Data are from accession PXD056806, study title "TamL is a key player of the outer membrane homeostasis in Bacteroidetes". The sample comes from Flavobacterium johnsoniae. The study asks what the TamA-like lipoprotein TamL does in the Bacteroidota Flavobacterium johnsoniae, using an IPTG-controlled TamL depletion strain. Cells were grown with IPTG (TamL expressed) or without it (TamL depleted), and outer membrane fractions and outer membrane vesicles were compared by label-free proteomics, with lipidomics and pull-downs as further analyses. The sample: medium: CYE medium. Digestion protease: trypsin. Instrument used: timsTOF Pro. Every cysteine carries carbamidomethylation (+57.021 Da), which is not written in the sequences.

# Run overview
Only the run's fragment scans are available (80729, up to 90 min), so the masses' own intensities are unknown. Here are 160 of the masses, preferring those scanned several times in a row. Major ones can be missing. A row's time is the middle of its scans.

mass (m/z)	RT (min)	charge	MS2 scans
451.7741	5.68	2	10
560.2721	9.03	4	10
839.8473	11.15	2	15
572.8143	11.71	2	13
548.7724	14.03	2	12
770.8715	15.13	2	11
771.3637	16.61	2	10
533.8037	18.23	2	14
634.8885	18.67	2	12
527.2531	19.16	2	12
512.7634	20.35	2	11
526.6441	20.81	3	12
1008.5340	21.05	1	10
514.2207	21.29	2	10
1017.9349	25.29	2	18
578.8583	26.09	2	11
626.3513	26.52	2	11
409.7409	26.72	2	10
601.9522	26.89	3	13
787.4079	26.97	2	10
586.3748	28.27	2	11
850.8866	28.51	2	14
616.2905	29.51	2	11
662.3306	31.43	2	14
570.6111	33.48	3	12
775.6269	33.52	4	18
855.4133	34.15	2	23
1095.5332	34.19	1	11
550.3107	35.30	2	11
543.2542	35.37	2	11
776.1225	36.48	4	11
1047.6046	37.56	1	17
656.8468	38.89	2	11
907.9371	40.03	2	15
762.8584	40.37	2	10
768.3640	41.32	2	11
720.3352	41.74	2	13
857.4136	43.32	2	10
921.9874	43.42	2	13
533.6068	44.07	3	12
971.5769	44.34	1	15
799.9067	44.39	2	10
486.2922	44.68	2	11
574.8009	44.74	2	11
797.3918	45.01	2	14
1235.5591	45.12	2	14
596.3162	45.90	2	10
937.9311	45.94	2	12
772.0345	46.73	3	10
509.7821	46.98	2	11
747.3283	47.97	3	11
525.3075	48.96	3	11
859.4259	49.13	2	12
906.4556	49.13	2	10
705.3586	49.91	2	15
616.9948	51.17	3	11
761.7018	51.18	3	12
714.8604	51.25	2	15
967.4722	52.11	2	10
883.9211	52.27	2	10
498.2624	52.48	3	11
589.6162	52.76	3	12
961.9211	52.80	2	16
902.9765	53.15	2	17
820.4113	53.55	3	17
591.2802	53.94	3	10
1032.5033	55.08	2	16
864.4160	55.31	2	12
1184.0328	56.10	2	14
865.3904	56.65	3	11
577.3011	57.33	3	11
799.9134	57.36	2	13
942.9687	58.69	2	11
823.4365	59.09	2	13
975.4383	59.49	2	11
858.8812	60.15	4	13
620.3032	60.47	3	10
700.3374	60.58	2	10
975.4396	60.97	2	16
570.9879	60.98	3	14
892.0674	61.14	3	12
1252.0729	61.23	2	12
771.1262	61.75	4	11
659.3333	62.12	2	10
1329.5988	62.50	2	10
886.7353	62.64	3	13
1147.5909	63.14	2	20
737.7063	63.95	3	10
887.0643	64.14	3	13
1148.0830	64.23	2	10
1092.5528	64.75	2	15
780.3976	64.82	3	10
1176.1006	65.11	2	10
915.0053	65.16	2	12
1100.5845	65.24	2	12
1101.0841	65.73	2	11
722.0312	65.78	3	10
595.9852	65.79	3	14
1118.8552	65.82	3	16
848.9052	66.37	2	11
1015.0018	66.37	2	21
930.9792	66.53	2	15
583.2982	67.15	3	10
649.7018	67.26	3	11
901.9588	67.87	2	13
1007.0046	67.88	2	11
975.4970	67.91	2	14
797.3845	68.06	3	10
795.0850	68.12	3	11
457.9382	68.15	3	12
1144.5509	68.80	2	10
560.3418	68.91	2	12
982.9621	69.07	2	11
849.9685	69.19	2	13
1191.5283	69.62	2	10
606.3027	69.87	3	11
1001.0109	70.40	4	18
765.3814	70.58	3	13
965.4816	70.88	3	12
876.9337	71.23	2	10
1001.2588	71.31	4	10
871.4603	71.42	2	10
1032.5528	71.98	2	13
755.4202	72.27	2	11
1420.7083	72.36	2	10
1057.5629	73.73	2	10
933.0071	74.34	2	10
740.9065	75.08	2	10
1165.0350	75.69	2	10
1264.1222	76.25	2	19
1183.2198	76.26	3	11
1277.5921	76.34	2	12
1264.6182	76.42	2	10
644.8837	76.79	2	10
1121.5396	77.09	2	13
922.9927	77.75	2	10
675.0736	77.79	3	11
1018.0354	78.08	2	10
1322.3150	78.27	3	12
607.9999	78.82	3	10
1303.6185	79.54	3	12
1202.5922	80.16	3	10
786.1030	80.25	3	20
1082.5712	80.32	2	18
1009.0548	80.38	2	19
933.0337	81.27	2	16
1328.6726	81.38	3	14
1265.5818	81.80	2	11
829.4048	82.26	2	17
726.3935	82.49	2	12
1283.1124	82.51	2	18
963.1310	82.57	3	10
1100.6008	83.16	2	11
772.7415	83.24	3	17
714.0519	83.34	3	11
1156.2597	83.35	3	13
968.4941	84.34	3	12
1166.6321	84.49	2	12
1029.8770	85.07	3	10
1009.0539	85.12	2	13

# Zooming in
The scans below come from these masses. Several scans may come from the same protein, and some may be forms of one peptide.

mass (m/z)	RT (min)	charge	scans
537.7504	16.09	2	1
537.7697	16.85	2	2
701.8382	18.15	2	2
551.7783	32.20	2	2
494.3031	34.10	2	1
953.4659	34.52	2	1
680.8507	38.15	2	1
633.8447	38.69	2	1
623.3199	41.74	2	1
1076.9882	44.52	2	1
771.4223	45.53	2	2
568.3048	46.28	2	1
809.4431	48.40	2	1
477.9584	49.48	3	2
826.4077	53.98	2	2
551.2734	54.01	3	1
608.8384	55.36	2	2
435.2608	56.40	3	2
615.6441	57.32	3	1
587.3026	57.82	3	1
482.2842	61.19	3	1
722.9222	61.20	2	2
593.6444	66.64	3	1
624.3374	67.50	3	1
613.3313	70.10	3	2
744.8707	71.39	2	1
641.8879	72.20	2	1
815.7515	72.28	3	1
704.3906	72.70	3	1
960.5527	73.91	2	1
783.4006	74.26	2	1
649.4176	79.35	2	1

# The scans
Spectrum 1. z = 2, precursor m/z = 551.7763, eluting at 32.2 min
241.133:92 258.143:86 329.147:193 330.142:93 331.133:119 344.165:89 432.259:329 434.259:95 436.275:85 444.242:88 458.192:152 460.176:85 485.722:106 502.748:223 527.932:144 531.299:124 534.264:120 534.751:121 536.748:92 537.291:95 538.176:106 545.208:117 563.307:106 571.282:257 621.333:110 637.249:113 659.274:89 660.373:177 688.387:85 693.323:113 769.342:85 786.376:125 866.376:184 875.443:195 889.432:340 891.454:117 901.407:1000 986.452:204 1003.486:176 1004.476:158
Best candidate: VNDNEVWVK, probability 90%
Annotated peaks: 889.432 (y7) | 432.259 (y3) | 986.452 (y8-NH3) | 329.147 (b3) | 660.373 (y5) | 1003.486 (y8) | 458.192 (internal DNEV)

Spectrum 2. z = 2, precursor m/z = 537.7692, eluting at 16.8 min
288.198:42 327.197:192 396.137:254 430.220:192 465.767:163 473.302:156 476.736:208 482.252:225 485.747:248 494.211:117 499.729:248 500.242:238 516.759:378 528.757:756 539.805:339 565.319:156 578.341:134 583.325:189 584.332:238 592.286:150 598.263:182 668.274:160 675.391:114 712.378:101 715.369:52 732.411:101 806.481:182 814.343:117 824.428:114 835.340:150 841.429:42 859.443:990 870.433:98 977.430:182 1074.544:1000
Best candidate: NTFETHGLR, probability 98%
Annotated peaks: 859.443 (y7) | 528.757 (precursor-H2O++) | 430.220 (y7++) | 583.325 (y5) | 565.319 (y5-H2O) | 712.378 (y6) | 288.198 (y2) | 841.429 (y7-H2O)

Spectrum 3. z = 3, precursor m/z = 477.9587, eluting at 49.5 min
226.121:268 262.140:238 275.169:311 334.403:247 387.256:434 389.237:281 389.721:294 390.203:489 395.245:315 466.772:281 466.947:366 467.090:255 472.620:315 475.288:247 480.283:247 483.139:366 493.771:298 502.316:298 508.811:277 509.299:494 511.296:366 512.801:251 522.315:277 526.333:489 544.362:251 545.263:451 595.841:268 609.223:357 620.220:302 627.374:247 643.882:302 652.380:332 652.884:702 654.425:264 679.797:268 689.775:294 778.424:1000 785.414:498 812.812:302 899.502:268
Best candidate: KLGINKFEIIEK, probability 99%
Annotated peaks: 778.424 (y6) | 509.299 (b5-NH3) | 390.203 (internal FEI) | 526.333 (b5) | 652.380 (y11++) | 502.316 (y4) | 389.721 (y6++) | 389.237 (y3) | 522.315 (b9++) | 595.841 (y10++) | 654.425 (b6)

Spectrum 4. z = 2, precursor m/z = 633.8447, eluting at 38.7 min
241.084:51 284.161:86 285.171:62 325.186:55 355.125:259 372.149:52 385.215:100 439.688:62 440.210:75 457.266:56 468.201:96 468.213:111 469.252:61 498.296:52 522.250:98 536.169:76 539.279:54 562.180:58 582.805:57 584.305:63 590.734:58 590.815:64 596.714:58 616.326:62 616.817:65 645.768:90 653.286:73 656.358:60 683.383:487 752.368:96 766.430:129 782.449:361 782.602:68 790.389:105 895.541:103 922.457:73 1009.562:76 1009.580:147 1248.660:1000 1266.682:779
Best candidate: QENLVNAITHK, probability 99%
Annotated peaks: 1266.682 (precursor) | 683.383 (y6) | 782.449 (y7) | 355.125 (b3-NH3) | 1009.580 (y9) | 468.213 (b4-NH3) | 895.541 (y8) | 385.215 (y3) | 752.368 (b7-NH3) | 584.305 (b5) | 285.171 (y5++) | 372.149 (b3) | 498.296 (y4) | 241.084 (b2-NH3)

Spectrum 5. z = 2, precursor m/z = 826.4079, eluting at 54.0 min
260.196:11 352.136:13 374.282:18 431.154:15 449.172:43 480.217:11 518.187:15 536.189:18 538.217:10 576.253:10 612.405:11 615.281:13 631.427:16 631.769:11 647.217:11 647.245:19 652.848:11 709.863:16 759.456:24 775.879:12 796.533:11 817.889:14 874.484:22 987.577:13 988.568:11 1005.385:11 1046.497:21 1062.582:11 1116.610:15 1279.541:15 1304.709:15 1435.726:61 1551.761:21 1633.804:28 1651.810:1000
Best candidate: TDMTSELDEKELLK, probability 99%
Annotated peaks: 1651.810 (precursor) | 1435.726 (y12) | 449.172 (b4) | 759.456 (y6) | 874.484 (y7) | 709.863 (y12-NH3++) | 1279.541 (b11) | 518.187 (b5-H2O) | 1304.709 (y11) | 431.154 (b4-H2O) | 1116.610 (y9) | 817.889 (precursor-NH3++) | 987.577 (y8) | 775.879 (y13++) | 260.196 (y2) | 652.848 (y11++) | 612.405 (y5-H2O)

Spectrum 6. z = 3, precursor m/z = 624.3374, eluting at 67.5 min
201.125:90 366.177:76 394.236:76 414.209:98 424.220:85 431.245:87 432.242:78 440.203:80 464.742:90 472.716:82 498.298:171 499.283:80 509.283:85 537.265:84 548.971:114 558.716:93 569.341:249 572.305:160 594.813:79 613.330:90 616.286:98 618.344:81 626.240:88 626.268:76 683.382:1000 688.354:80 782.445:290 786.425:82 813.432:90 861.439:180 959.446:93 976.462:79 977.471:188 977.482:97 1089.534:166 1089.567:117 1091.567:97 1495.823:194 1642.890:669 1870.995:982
Against scan 4, this peptide measures about 604.32 Da heavier. Recurring here: scan 4's y4, y6 and y7. Shifted by that mass: that scan's b3 to 976.462 (b8 here).
Best candidate: DLFTKQENLVNAITHK, probability 90%
Annotated peaks: 683.382 (y6) | 1870.995 (precursor) | 1642.890 (y14) | 782.445 (y7) | 569.341 (y5) | 1495.823 (y13) | 498.298 (y4) | 1089.567 (b9) | 959.446 (b8-NH3) | 201.125 (a2) | 813.432 (y14-NH3++) | 618.344 (precursor-H2O+++) | 594.813 (b10++) | 976.462 (b8)

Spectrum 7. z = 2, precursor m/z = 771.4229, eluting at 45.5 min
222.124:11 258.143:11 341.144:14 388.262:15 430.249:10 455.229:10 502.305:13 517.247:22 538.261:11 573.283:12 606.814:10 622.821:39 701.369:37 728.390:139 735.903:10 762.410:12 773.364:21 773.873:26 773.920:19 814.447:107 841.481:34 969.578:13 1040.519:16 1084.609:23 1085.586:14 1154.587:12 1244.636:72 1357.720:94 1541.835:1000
Best candidate: AIICDKLPENIQK, probability 99%
Annotated peaks: 1541.835 (precursor) | 728.390 (y6) | 814.447 (b7) | 1357.720 (y11) | 1244.636 (y10) | 622.821 (y10++) | 701.369 (b6) | 841.481 (y7) | 1084.609 (y9) | 517.247 (internal ICDK) | 388.262 (y3) | 341.144 (internal PEN) | 969.578 (y8) | 502.305 (y4) | 762.410 (precursor-H2O++) | 1154.587 (b10) | 258.143 (y2-NH3) | 735.903 (y12++)

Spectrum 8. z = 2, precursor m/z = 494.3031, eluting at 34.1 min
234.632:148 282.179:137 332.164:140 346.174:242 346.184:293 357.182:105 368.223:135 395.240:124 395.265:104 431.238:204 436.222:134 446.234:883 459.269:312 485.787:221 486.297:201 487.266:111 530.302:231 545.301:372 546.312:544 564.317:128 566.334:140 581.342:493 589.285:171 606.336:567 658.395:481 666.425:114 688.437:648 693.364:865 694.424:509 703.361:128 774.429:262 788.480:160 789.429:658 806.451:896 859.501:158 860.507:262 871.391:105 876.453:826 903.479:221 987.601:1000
Best candidate: KGNPALIFK, probability 99%
Annotated peaks: 987.601 (precursor) | 688.437 (y6) | 694.424 (b7) | 581.342 (b6) | 485.787 (precursor-NH3++) | 859.501 (y8) | 234.632 (b5++) | 564.317 (b6-NH3) | 666.425 (a7)

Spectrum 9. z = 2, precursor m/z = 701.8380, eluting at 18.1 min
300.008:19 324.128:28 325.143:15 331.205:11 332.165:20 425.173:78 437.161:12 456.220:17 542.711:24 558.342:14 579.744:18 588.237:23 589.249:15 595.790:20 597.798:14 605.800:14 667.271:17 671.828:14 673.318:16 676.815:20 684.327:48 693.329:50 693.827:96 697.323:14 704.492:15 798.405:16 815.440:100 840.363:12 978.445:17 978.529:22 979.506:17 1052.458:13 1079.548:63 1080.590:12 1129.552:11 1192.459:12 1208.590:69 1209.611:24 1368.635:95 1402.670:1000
Best candidate: GHETYQEINGVR, probability 99%
Annotated peaks: 815.440 (y7) | 425.173 (b4) | 1208.590 (y10) | 1079.548 (y9) | 693.329 (precursor-NH3++) | 324.128 (b3) | 588.237 (b5) | 595.790 (y10-H2O++) | 673.318 (y11++) | 798.405 (y7-NH3) | 558.342 (y5) | 331.205 (y3)

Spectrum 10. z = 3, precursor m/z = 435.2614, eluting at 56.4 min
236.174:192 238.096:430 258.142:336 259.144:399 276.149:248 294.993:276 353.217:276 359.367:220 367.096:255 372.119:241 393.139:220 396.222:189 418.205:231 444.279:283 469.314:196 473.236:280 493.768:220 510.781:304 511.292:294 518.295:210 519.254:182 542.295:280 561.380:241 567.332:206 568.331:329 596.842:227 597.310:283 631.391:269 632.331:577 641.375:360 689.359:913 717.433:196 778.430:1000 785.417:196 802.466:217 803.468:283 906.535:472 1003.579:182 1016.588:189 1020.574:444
Best candidate: LGINKFEIIEK, probability 90%
Annotated peaks: 778.430 (y6) | 906.535 (y7) | 1020.574 (y8) | 258.142 (y2-H2O) | 510.781 (y8++) | 518.295 (internal KFEI) | 567.332 (y9++) | 785.417 (b7-NH3) | 519.254 (internal NKFE)

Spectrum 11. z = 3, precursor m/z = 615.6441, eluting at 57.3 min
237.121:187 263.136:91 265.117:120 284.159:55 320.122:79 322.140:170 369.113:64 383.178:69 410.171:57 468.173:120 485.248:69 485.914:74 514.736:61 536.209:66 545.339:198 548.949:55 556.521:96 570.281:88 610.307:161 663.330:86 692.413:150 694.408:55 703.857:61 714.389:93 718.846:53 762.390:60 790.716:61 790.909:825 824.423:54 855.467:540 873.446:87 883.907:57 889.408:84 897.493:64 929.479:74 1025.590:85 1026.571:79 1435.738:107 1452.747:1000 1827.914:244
Best candidate: TYGAPDSQGIYFELRK, probability 90%
Annotated peaks: 1452.747 (y12) | 790.909 (y14++) | 855.467 (y6) | 545.339 (y4) | 237.121 (a2) | 322.140 (b3) | 692.413 (y5) | 265.117 (b2) | 1435.738 (y12-NH3) | 1025.590 (y8) | 762.390 (y13++)

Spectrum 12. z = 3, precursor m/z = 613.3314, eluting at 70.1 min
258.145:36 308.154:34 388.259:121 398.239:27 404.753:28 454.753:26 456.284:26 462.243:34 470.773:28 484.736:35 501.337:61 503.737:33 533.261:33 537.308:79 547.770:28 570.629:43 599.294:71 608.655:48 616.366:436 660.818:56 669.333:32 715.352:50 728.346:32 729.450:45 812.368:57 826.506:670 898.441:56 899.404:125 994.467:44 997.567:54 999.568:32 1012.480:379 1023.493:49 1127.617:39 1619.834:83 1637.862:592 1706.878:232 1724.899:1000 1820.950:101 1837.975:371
Best candidate: none found

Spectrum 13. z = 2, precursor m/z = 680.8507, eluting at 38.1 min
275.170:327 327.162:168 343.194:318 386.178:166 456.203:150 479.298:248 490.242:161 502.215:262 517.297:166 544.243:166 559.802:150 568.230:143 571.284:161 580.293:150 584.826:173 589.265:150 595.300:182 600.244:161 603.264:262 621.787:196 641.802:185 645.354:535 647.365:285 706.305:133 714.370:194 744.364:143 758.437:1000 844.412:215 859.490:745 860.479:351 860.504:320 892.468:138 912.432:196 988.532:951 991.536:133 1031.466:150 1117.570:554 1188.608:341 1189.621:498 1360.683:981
Best candidate: TAAEETLQEIQK, probability 99%
Annotated peaks: 758.437 (y6) | 1360.683 (precursor) | 988.532 (y8) | 859.490 (y7) | 1117.570 (y9) | 645.354 (y5) | 1189.621 (y10 isotope) | 1188.608 (y10) | 275.170 (y2) | 343.194 (internal TLQ) | 502.215 (b5) | 603.264 (b6) | 844.412 (b8) | 517.297 (y4)

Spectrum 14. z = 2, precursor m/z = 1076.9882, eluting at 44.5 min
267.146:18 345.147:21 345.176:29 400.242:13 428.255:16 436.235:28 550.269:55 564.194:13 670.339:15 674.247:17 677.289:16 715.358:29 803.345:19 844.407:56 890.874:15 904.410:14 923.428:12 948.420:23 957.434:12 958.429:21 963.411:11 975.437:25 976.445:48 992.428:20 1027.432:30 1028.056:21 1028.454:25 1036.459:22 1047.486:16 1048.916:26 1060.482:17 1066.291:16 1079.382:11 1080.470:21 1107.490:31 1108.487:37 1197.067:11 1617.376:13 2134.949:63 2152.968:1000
Best candidate: VAGSLSEAEMAANNNGSGGNFR, probability 90%
Annotated peaks: 2152.968 (precursor) | 844.407 (b9) | 550.269 (y5) | 1108.487 (y11 isotope) | 1107.490 (y11) | 715.358 (b8) | 436.235 (y3) | 975.437 (b10) | 1028.454 (b11-H2O) | 1036.459 (y10) | 428.255 (b5) | 677.289 (y7-NH3) | 904.410 (y9-H2O) | 957.434 (b10-H2O) | 963.411 (y19++)

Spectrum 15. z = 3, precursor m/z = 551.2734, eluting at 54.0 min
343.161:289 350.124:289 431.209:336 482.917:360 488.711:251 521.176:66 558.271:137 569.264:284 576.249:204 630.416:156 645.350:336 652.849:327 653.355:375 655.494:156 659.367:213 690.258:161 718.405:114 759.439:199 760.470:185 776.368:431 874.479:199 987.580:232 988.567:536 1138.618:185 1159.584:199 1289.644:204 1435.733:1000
The same neutral mass as scan 5, in a different charge state and at about the same time. Shared peaks include that scan's y7, y11++ and y12.
Best candidate: TDMTSELDEKELLK, probability 90%
Annotated peaks: 1435.733 (y12) | 653.355 (y11++ isotope) | 652.849 (y11++) | 874.479 (y7) | 630.416 (y5)

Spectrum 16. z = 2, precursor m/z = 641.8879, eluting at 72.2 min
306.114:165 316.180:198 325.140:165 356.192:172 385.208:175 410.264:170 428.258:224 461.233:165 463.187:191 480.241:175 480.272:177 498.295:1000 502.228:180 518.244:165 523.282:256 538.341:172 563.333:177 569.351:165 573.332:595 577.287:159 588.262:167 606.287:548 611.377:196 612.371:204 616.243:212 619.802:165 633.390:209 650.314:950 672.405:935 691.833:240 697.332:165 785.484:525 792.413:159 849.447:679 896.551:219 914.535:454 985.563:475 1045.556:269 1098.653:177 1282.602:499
Best candidate: ALIAELVGGQIAK, probability 99%
Annotated peaks: 498.295 (b5) | 672.405 (y7) | 573.332 (y6) | 785.484 (y8) | 985.563 (y10) | 914.535 (y9) | 611.377 (b6) | 480.272 (b5-H2O) | 1098.653 (y11) | 356.192 (internal GGQI)

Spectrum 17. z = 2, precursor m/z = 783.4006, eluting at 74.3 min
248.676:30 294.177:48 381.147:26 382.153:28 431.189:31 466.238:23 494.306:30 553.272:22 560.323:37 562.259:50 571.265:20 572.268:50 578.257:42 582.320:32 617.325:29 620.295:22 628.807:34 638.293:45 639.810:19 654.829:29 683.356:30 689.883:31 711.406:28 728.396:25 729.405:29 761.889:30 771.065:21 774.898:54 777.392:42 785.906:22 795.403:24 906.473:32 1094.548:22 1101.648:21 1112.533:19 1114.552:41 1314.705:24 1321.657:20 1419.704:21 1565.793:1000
Best candidate: HNELGSTVFSSLFK, probability 90%
Annotated peaks: 774.898 (precursor-NH3++) | 294.177 (y2) | 638.293 (b6) | 494.306 (y4) | 381.147 (b3) | 728.396 (y6) | 1314.705 (y12) | 1419.704 (b13) | 571.265 (b11-H2O++)

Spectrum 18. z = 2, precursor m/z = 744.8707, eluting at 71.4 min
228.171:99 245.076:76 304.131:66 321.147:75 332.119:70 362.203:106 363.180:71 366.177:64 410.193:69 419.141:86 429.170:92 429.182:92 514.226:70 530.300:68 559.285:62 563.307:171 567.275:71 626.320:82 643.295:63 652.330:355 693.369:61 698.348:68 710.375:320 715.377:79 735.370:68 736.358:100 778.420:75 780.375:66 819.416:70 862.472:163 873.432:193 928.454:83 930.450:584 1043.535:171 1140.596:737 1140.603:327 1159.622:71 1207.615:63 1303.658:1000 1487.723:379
Best candidate: ANYPLGYFSLSEK, probability 99%
Annotated peaks: 1303.658 (y11) | 1140.596 (y10) | 930.450 (y8) | 652.330 (y11++) | 710.375 (y6) | 873.432 (y7) | 563.307 (y5) | 1043.535 (y9) | 736.358 (precursor-NH3++) | 429.182 (b4-NH3) | 363.180 (y3) | 332.119 (b3-NH3) | 559.285 (b5)

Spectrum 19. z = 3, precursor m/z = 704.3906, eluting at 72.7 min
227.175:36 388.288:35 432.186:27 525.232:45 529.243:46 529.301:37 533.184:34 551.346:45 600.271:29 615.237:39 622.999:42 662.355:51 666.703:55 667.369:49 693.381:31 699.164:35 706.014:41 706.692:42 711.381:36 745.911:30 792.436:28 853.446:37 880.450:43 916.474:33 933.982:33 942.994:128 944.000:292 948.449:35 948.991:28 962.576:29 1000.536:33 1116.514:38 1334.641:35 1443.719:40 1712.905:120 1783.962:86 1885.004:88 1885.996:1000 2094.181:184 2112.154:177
Best candidate: LLTAEEYEKEIQLYLKK, probability 90%
Annotated peaks: 942.994 (y15++) | 1712.905 (y13) | 1885.004 (y15) | 1783.962 (y14) | 551.346 (y4) | 853.446 (b14-H2O++) | 227.175 (b2) | 388.288 (y3) | 933.982 (y15-H2O++) | 792.436 (y12++)

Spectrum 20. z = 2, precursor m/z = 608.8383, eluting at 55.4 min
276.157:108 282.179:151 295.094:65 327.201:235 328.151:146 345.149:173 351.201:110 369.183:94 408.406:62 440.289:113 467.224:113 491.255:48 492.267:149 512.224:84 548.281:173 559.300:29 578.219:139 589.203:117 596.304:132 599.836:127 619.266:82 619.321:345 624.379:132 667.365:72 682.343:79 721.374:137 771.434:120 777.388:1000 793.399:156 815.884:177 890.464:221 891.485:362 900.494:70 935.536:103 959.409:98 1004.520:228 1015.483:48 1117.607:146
Best candidate: VLNIGTAGGWTK, probability 99%
Annotated peaks: 777.388 (y8) | 619.321 (y6) | 327.201 (b3) | 1004.520 (y10) | 890.464 (y9) | 548.281 (y5) | 1117.607 (y11) | 599.836 (precursor-H2O++) | 440.289 (b4) | 491.255 (y4) | 559.300 (y11++)

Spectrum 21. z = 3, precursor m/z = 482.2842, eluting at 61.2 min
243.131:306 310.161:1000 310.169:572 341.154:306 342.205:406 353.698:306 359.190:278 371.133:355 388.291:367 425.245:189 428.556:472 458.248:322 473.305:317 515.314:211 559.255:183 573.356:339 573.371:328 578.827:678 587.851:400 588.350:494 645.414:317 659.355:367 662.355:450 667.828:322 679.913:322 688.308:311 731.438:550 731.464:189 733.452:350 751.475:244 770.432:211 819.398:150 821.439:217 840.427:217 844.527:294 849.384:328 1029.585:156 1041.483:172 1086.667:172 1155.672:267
Best candidate: SAISLELSAALNKK, probability 90%
Annotated peaks: 578.827 (y11-NH3++) | 731.438 (y7) | 573.371 (y5) | 844.527 (y8) | 359.190 (b4) | 1155.672 (y11-H2O) | 1086.667 (y10)

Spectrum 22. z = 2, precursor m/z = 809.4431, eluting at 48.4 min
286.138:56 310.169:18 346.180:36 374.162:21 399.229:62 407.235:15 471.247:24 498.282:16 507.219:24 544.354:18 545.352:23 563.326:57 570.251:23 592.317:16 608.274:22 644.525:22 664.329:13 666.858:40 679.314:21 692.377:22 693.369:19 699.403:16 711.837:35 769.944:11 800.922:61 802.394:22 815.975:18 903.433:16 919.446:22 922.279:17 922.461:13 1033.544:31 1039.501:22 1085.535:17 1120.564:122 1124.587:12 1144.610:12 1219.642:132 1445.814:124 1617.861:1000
Best candidate: GDIIVSINNERPYK, probability 90%
Annotated peaks: 1617.861 (precursor) | 1219.642 (y10) | 1445.814 (y12) | 1120.564 (y9) | 399.229 (b4) | 800.922 (precursor-NH3++) | 563.326 (y4) | 286.138 (b3) | 666.858 (y11++) | 1033.544 (y8) | 692.377 (y5) | 903.433 (y7-NH3) | 407.235 (y3)

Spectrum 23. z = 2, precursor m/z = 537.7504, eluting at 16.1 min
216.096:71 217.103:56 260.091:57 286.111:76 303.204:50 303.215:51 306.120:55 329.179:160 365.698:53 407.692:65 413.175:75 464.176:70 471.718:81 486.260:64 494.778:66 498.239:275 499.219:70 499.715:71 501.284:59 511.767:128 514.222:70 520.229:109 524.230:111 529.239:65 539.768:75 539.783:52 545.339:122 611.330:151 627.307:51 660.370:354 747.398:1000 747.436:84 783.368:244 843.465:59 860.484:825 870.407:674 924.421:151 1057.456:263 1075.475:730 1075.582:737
Best candidate: GFSGDIEGHR, probability 90%
Annotated peaks: 870.407 (y8) | 498.239 (y4) | 783.368 (y7) | 611.330 (y5) | 464.176 (b5) | 529.239 (precursor-NH3++)
Likely also present: SQLSDIEKR, 2+, precursor 538.29. Ions: 216.096 (b2) | 303.215 (y2) | 329.179 (b3) | 545.339 (y4) | 747.398 (y6) | 860.484 (y7)

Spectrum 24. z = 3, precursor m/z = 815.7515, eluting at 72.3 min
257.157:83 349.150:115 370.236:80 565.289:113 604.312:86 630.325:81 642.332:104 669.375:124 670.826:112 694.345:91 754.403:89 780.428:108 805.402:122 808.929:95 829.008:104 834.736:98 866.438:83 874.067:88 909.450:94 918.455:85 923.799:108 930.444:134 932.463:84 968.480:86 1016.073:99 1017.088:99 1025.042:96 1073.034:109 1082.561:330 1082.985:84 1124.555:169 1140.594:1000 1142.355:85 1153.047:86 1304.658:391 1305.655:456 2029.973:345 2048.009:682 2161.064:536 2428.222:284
Best candidate: GNIINTTDKANYPLGYFSLSEK, probability 90%
Annotated peaks: 1140.594 (y10) | 2048.009 (y18) | 2161.064 (y19) | 1305.655 (b12) | 2029.973 (y18-H2O) | 1124.555 (b11-H2O) | 930.444 (y8) | 349.150 (internal ANY) | 808.929 (y14++) | 257.157 (a3) | 866.438 (y15++)

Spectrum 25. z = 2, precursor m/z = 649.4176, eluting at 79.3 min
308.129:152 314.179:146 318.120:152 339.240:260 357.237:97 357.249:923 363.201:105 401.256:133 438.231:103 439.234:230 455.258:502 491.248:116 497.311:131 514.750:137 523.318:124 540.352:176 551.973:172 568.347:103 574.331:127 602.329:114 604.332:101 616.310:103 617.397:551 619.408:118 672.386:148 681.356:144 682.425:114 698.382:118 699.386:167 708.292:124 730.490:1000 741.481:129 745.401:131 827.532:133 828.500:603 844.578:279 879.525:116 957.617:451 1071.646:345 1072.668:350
Best candidate: LINNLIFIPIK, probability 80%; LLNNLIFIPIK, probability 20%
Leucine and isoleucine cannot be told apart here.
Annotated peaks for the leading candidate: 730.490 (y6) | 357.249 (y3) | 828.500 (b7) | 617.397 (y5) | 455.258 (b4) | 957.617 (y8) | 1071.646 (y9) | 339.240 (y3-H2O) | 540.352 (a5) | 438.231 (b4-NH3) | 568.347 (b5) | 357.237 (y6-NH3++)

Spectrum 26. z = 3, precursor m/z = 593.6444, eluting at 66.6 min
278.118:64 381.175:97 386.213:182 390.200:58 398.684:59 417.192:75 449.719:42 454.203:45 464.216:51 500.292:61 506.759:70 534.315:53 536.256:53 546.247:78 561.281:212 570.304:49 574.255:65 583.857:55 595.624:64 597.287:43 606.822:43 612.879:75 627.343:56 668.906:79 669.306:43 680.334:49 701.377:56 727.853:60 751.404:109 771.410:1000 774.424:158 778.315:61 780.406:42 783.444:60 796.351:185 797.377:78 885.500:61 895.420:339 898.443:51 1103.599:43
Best candidate: ASHGTVDQVIPIEWAR, probability 90%
Annotated peaks: 771.410 (y6) | 895.420 (b9) | 561.281 (y4) | 796.351 (b8) | 386.213 (y6++) | 398.684 (b8++) | 454.203 (b5)

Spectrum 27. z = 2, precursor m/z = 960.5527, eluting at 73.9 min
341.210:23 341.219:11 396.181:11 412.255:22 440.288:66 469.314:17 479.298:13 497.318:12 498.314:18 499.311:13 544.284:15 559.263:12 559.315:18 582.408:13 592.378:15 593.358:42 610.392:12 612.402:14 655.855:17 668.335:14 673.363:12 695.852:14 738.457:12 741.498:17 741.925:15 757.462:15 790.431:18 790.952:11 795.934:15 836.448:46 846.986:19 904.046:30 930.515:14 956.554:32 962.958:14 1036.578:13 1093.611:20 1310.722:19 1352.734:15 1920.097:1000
Best candidate: NLLVGIFAGAKPTSGYAIK, probability 90%
Annotated peaks: 1920.097 (precursor) | 440.288 (b4) | 836.448 (y8) | 593.358 (b6-NH3) | 956.554 (b10) | 846.986 (y17++) | 1310.722 (y13) | 790.431 (y16++) | 655.855 (y13++) | 469.314 (a5) | 757.462 (b7) | 592.378 (b6-H2O) | 1352.734 (b14-NH3) | 479.298 (b5-H2O) | 610.392 (b6) | 497.318 (b5) | 341.219 (b3)

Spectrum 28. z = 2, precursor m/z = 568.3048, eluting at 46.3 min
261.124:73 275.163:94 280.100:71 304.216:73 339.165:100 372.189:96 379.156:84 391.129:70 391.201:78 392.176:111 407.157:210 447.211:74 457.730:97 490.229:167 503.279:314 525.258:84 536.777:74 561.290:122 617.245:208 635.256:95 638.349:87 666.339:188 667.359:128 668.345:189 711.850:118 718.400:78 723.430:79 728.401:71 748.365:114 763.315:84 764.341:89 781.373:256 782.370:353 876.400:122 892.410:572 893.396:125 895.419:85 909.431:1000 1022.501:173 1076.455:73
Best candidate: LIQDYLDQK, probability 99%
Annotated peaks: 909.431 (y7) | 892.410 (y7-NH3) | 503.279 (y4) | 781.373 (y6) | 407.157 (internal QDY) | 666.339 (y5) | 1022.501 (y8) | 392.176 (internal DYL) | 372.189 (y3-H2O) | 764.341 (y6-NH3) | 728.401 (b6-H2O)

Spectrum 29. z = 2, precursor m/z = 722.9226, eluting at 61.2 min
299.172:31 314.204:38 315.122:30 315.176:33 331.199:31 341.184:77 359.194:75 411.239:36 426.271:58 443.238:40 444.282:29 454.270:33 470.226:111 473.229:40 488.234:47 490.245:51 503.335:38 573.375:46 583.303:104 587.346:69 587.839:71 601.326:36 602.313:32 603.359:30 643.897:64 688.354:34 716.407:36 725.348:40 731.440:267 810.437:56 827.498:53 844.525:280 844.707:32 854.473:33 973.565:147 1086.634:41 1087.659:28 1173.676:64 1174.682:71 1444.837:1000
Same neutral mass as scan 21, in a different charge state and at about the same time. The peaks in common include scan 21's b4, y5, y7 and y8.
Best candidate: SAISLELSAALNKK, probability 99%
Annotated peaks: 1444.837 (precursor) | 844.525 (y8) | 731.440 (y7) | 973.565 (y9) | 583.303 (b6-H2O) | 341.184 (b4-H2O) | 359.194 (b4) | 1174.682 (y11 isotope) | 587.346 (y11++) | 643.897 (y12++) | 1173.676 (y11) | 827.498 (y8-NH3) | 573.375 (y5) | 1086.634 (y10) | 601.326 (b6) | 454.270 (b5-H2O) | 854.473 (b9-H2O) | 299.172 (internal ALN) | 331.199 (a4)

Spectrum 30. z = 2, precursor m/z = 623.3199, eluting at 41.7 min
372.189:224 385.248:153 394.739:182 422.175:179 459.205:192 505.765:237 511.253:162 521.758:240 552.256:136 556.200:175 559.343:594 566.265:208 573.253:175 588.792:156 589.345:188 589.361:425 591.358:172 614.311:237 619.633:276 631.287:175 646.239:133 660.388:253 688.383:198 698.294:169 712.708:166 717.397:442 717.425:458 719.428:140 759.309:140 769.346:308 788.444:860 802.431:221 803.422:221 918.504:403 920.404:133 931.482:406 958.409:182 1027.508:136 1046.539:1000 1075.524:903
Best candidate: GLGSENEIEGLK, probability 90%
Annotated peaks: 1075.524 (y10) | 559.343 (y5) | 931.482 (y8) | 614.311 (precursor-H2O++) | 802.431 (y7) | 688.383 (y6)
Likely also present: SLEEAGATVELK, 2+, precursor 623.83. Ions: 459.205 (b4) | 660.388 (y6) | 788.444 (y8) | 1046.539 (y10)

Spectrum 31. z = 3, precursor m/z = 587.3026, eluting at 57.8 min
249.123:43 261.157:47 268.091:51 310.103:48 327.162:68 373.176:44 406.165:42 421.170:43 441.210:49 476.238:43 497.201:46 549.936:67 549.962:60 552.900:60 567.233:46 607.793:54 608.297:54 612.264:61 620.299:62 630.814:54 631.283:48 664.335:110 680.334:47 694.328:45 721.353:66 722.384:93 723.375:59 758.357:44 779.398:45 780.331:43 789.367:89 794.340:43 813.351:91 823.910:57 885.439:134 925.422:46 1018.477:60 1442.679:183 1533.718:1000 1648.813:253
Best candidate: IIFEEDKYFVNNTK, probability 90%
Annotated peaks: 1533.718 (y12) | 885.439 (y7) | 722.384 (y6) | 620.299 (y10-H2O++) | 823.910 (y13++) | 758.357 (y12-H2O++) | 476.238 (y4)

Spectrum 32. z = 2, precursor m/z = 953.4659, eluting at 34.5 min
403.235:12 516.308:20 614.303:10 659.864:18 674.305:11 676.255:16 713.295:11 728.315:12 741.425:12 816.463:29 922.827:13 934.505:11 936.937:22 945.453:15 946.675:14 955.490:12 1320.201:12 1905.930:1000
Best candidate: IEQNNEGGFTGKDIEVR, probability 90%
Annotated peaks: 1905.930 (precursor) | 816.463 (y7) | 516.308 (y4) | 728.315 (b6) | 403.235 (y3) | 741.425 (y6-H2O) | 614.303 (y5-NH3)

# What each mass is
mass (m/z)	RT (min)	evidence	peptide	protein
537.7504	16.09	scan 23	GFSGDIEGHR	Aspartyl protease (A0A1M5NHJ5)
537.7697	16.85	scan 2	NTFETHGLR	Aspartyl protease (A0A1M5NHJ5)
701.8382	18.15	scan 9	GHETYQEINGVR	murE
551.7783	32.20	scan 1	VNDNEVWVK	murE
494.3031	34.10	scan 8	KGNPALIFK	Lycopene beta and epsilon cyclase (A5FLG7)
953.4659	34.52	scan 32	IEQNNEGGFTGKDIEVR	DUF4249 domain-containing protein (A0A1M5PXD9)
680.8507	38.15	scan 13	TAAEETLQEIQK	3-oxoacyl-[acyl-carrier protein] reductase (A0A1M6Q024)
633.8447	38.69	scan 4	QENLVNAITHK	bshC
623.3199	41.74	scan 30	GLGSENEIEGLK	Aspartyl protease (A0A1M5NHJ5)
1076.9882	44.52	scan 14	VAGSLSEAEMAANNNGSGGNFR	Aspartyl protease (A0A1M5NHJ5)
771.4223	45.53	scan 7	AIICDKLPENIQK	murE
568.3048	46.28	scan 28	LIQDYLDQK	bshC
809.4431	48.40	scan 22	GDIIVSINNERPYK	Aspartyl protease (A0A1M5NHJ5)
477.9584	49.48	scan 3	KLGINKFEIIEK	Lycopene beta and epsilon cyclase (A5FLG7)
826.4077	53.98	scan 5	TDMTSELDEKELLK	3-oxoacyl-[acyl-carrier protein] reductase (A0A1M6Q024)
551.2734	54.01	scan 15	TDMTSELDEKELLK	3-oxoacyl-[acyl-carrier protein] reductase (A0A1M6Q024)
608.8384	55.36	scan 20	VLNIGTAGGWTK	Lycopene beta and epsilon cyclase (A5FLG7)
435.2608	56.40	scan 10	LGINKFEIIEK	Lycopene beta and epsilon cyclase (A5FLG7)
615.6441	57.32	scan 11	TYGAPDSQGIYFELRK	Hypothetical lipoprotein (A5FNV5)
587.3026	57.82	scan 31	IIFEEDKYFVNNTK	bshC
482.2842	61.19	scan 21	SAISLELSAALNKK	Sec translocon accessory complex subunit YajC (A0A1M7C745)
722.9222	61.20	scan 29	SAISLELSAALNKK	Sec translocon accessory complex subunit YajC (A0A1M7C745)
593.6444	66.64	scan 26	ASHGTVDQVIPIEWAR	Phospholipase (A0A1J7BS18)
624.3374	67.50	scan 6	DLFTKQENLVNAITHK	bshC
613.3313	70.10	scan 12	unassigned	-
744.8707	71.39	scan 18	ANYPLGYFSLSEK	DUF4249 domain-containing protein (A0A1M5PXD9)
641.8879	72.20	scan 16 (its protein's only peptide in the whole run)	ALIAELVGGQIAK	Aminotransferase class I and II (A0A1J7BSA4) (rests on one peptide)
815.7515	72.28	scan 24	GNIINTTDKANYPLGYFSLSEK	DUF4249 domain-containing protein (A0A1M5PXD9)
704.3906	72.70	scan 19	LLTAEEYEKEIQLYLKK	Lycopene beta and epsilon cyclase (A5FLG7)
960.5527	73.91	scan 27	NLLVGIFAGAKPTSGYAIK	Hypothetical lipoprotein (A5FNV5)
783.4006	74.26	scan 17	HNELGSTVFSSLFK	Lycopene beta and epsilon cyclase (A5FLG7)
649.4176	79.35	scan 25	LINNLIFIPIK (I or L uncertain)	Aspartyl protease (A0A1M5NHJ5)

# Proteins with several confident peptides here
- Scans 1, 7 and 9: 3 peptides of UDP-N-acetylmuramoyl-L-alanyl-D-glutamate--2,6-diaminopimelate ligase (murE, A0A1M5FUH5). These scans cover residues 64-76, 281-289 and 458-469 of its 487 residues.
- Scans 2, 14, 22, 23, 25 and 30: 6 peptides of Aspartyl protease (SAMN05444388_10512, A0A1M5NHJ5). These scans cover residues 38-48, 88-99, 103-111, 236-245, 343-364 and 392-405 of its 444 residues.
- Scans 3, 8, 10, 17, 19 and 20: 6 peptides of Lycopene beta and epsilon cyclase (Fjoh_0926, A5FLG7). These scans cover residues 222-249, 269-280 and 334-356 of its 389 residues.
- Scans 4, 6, 28 and 31: 4 peptides of Putative cysteine ligase BshC (bshC, A5F9Z4). These scans cover residues 17-25, 288-301 and 393-408 of its 529 residues.
- Scans 5, 13 and 15: 2 peptides of 3-oxoacyl-[acyl-carrier protein] reductase (SAMN05444388_101842, A0A1M6Q024). These scans cover residues 38-49 and 189-202 of its 243 residues.
- Scans 11 and 27: 2 peptides of Hypothetical lipoprotein (Fjoh_0069, A5FNV5). These scans cover residues 89-107 and 231-246 of its 282 residues.
- Scans 18, 24 and 32: 3 peptides of DUF4249 domain-containing protein (SAMN05444388_10681, A0A1M5PXD9). These scans cover residues 134-150 and 244-265 of its 273 residues.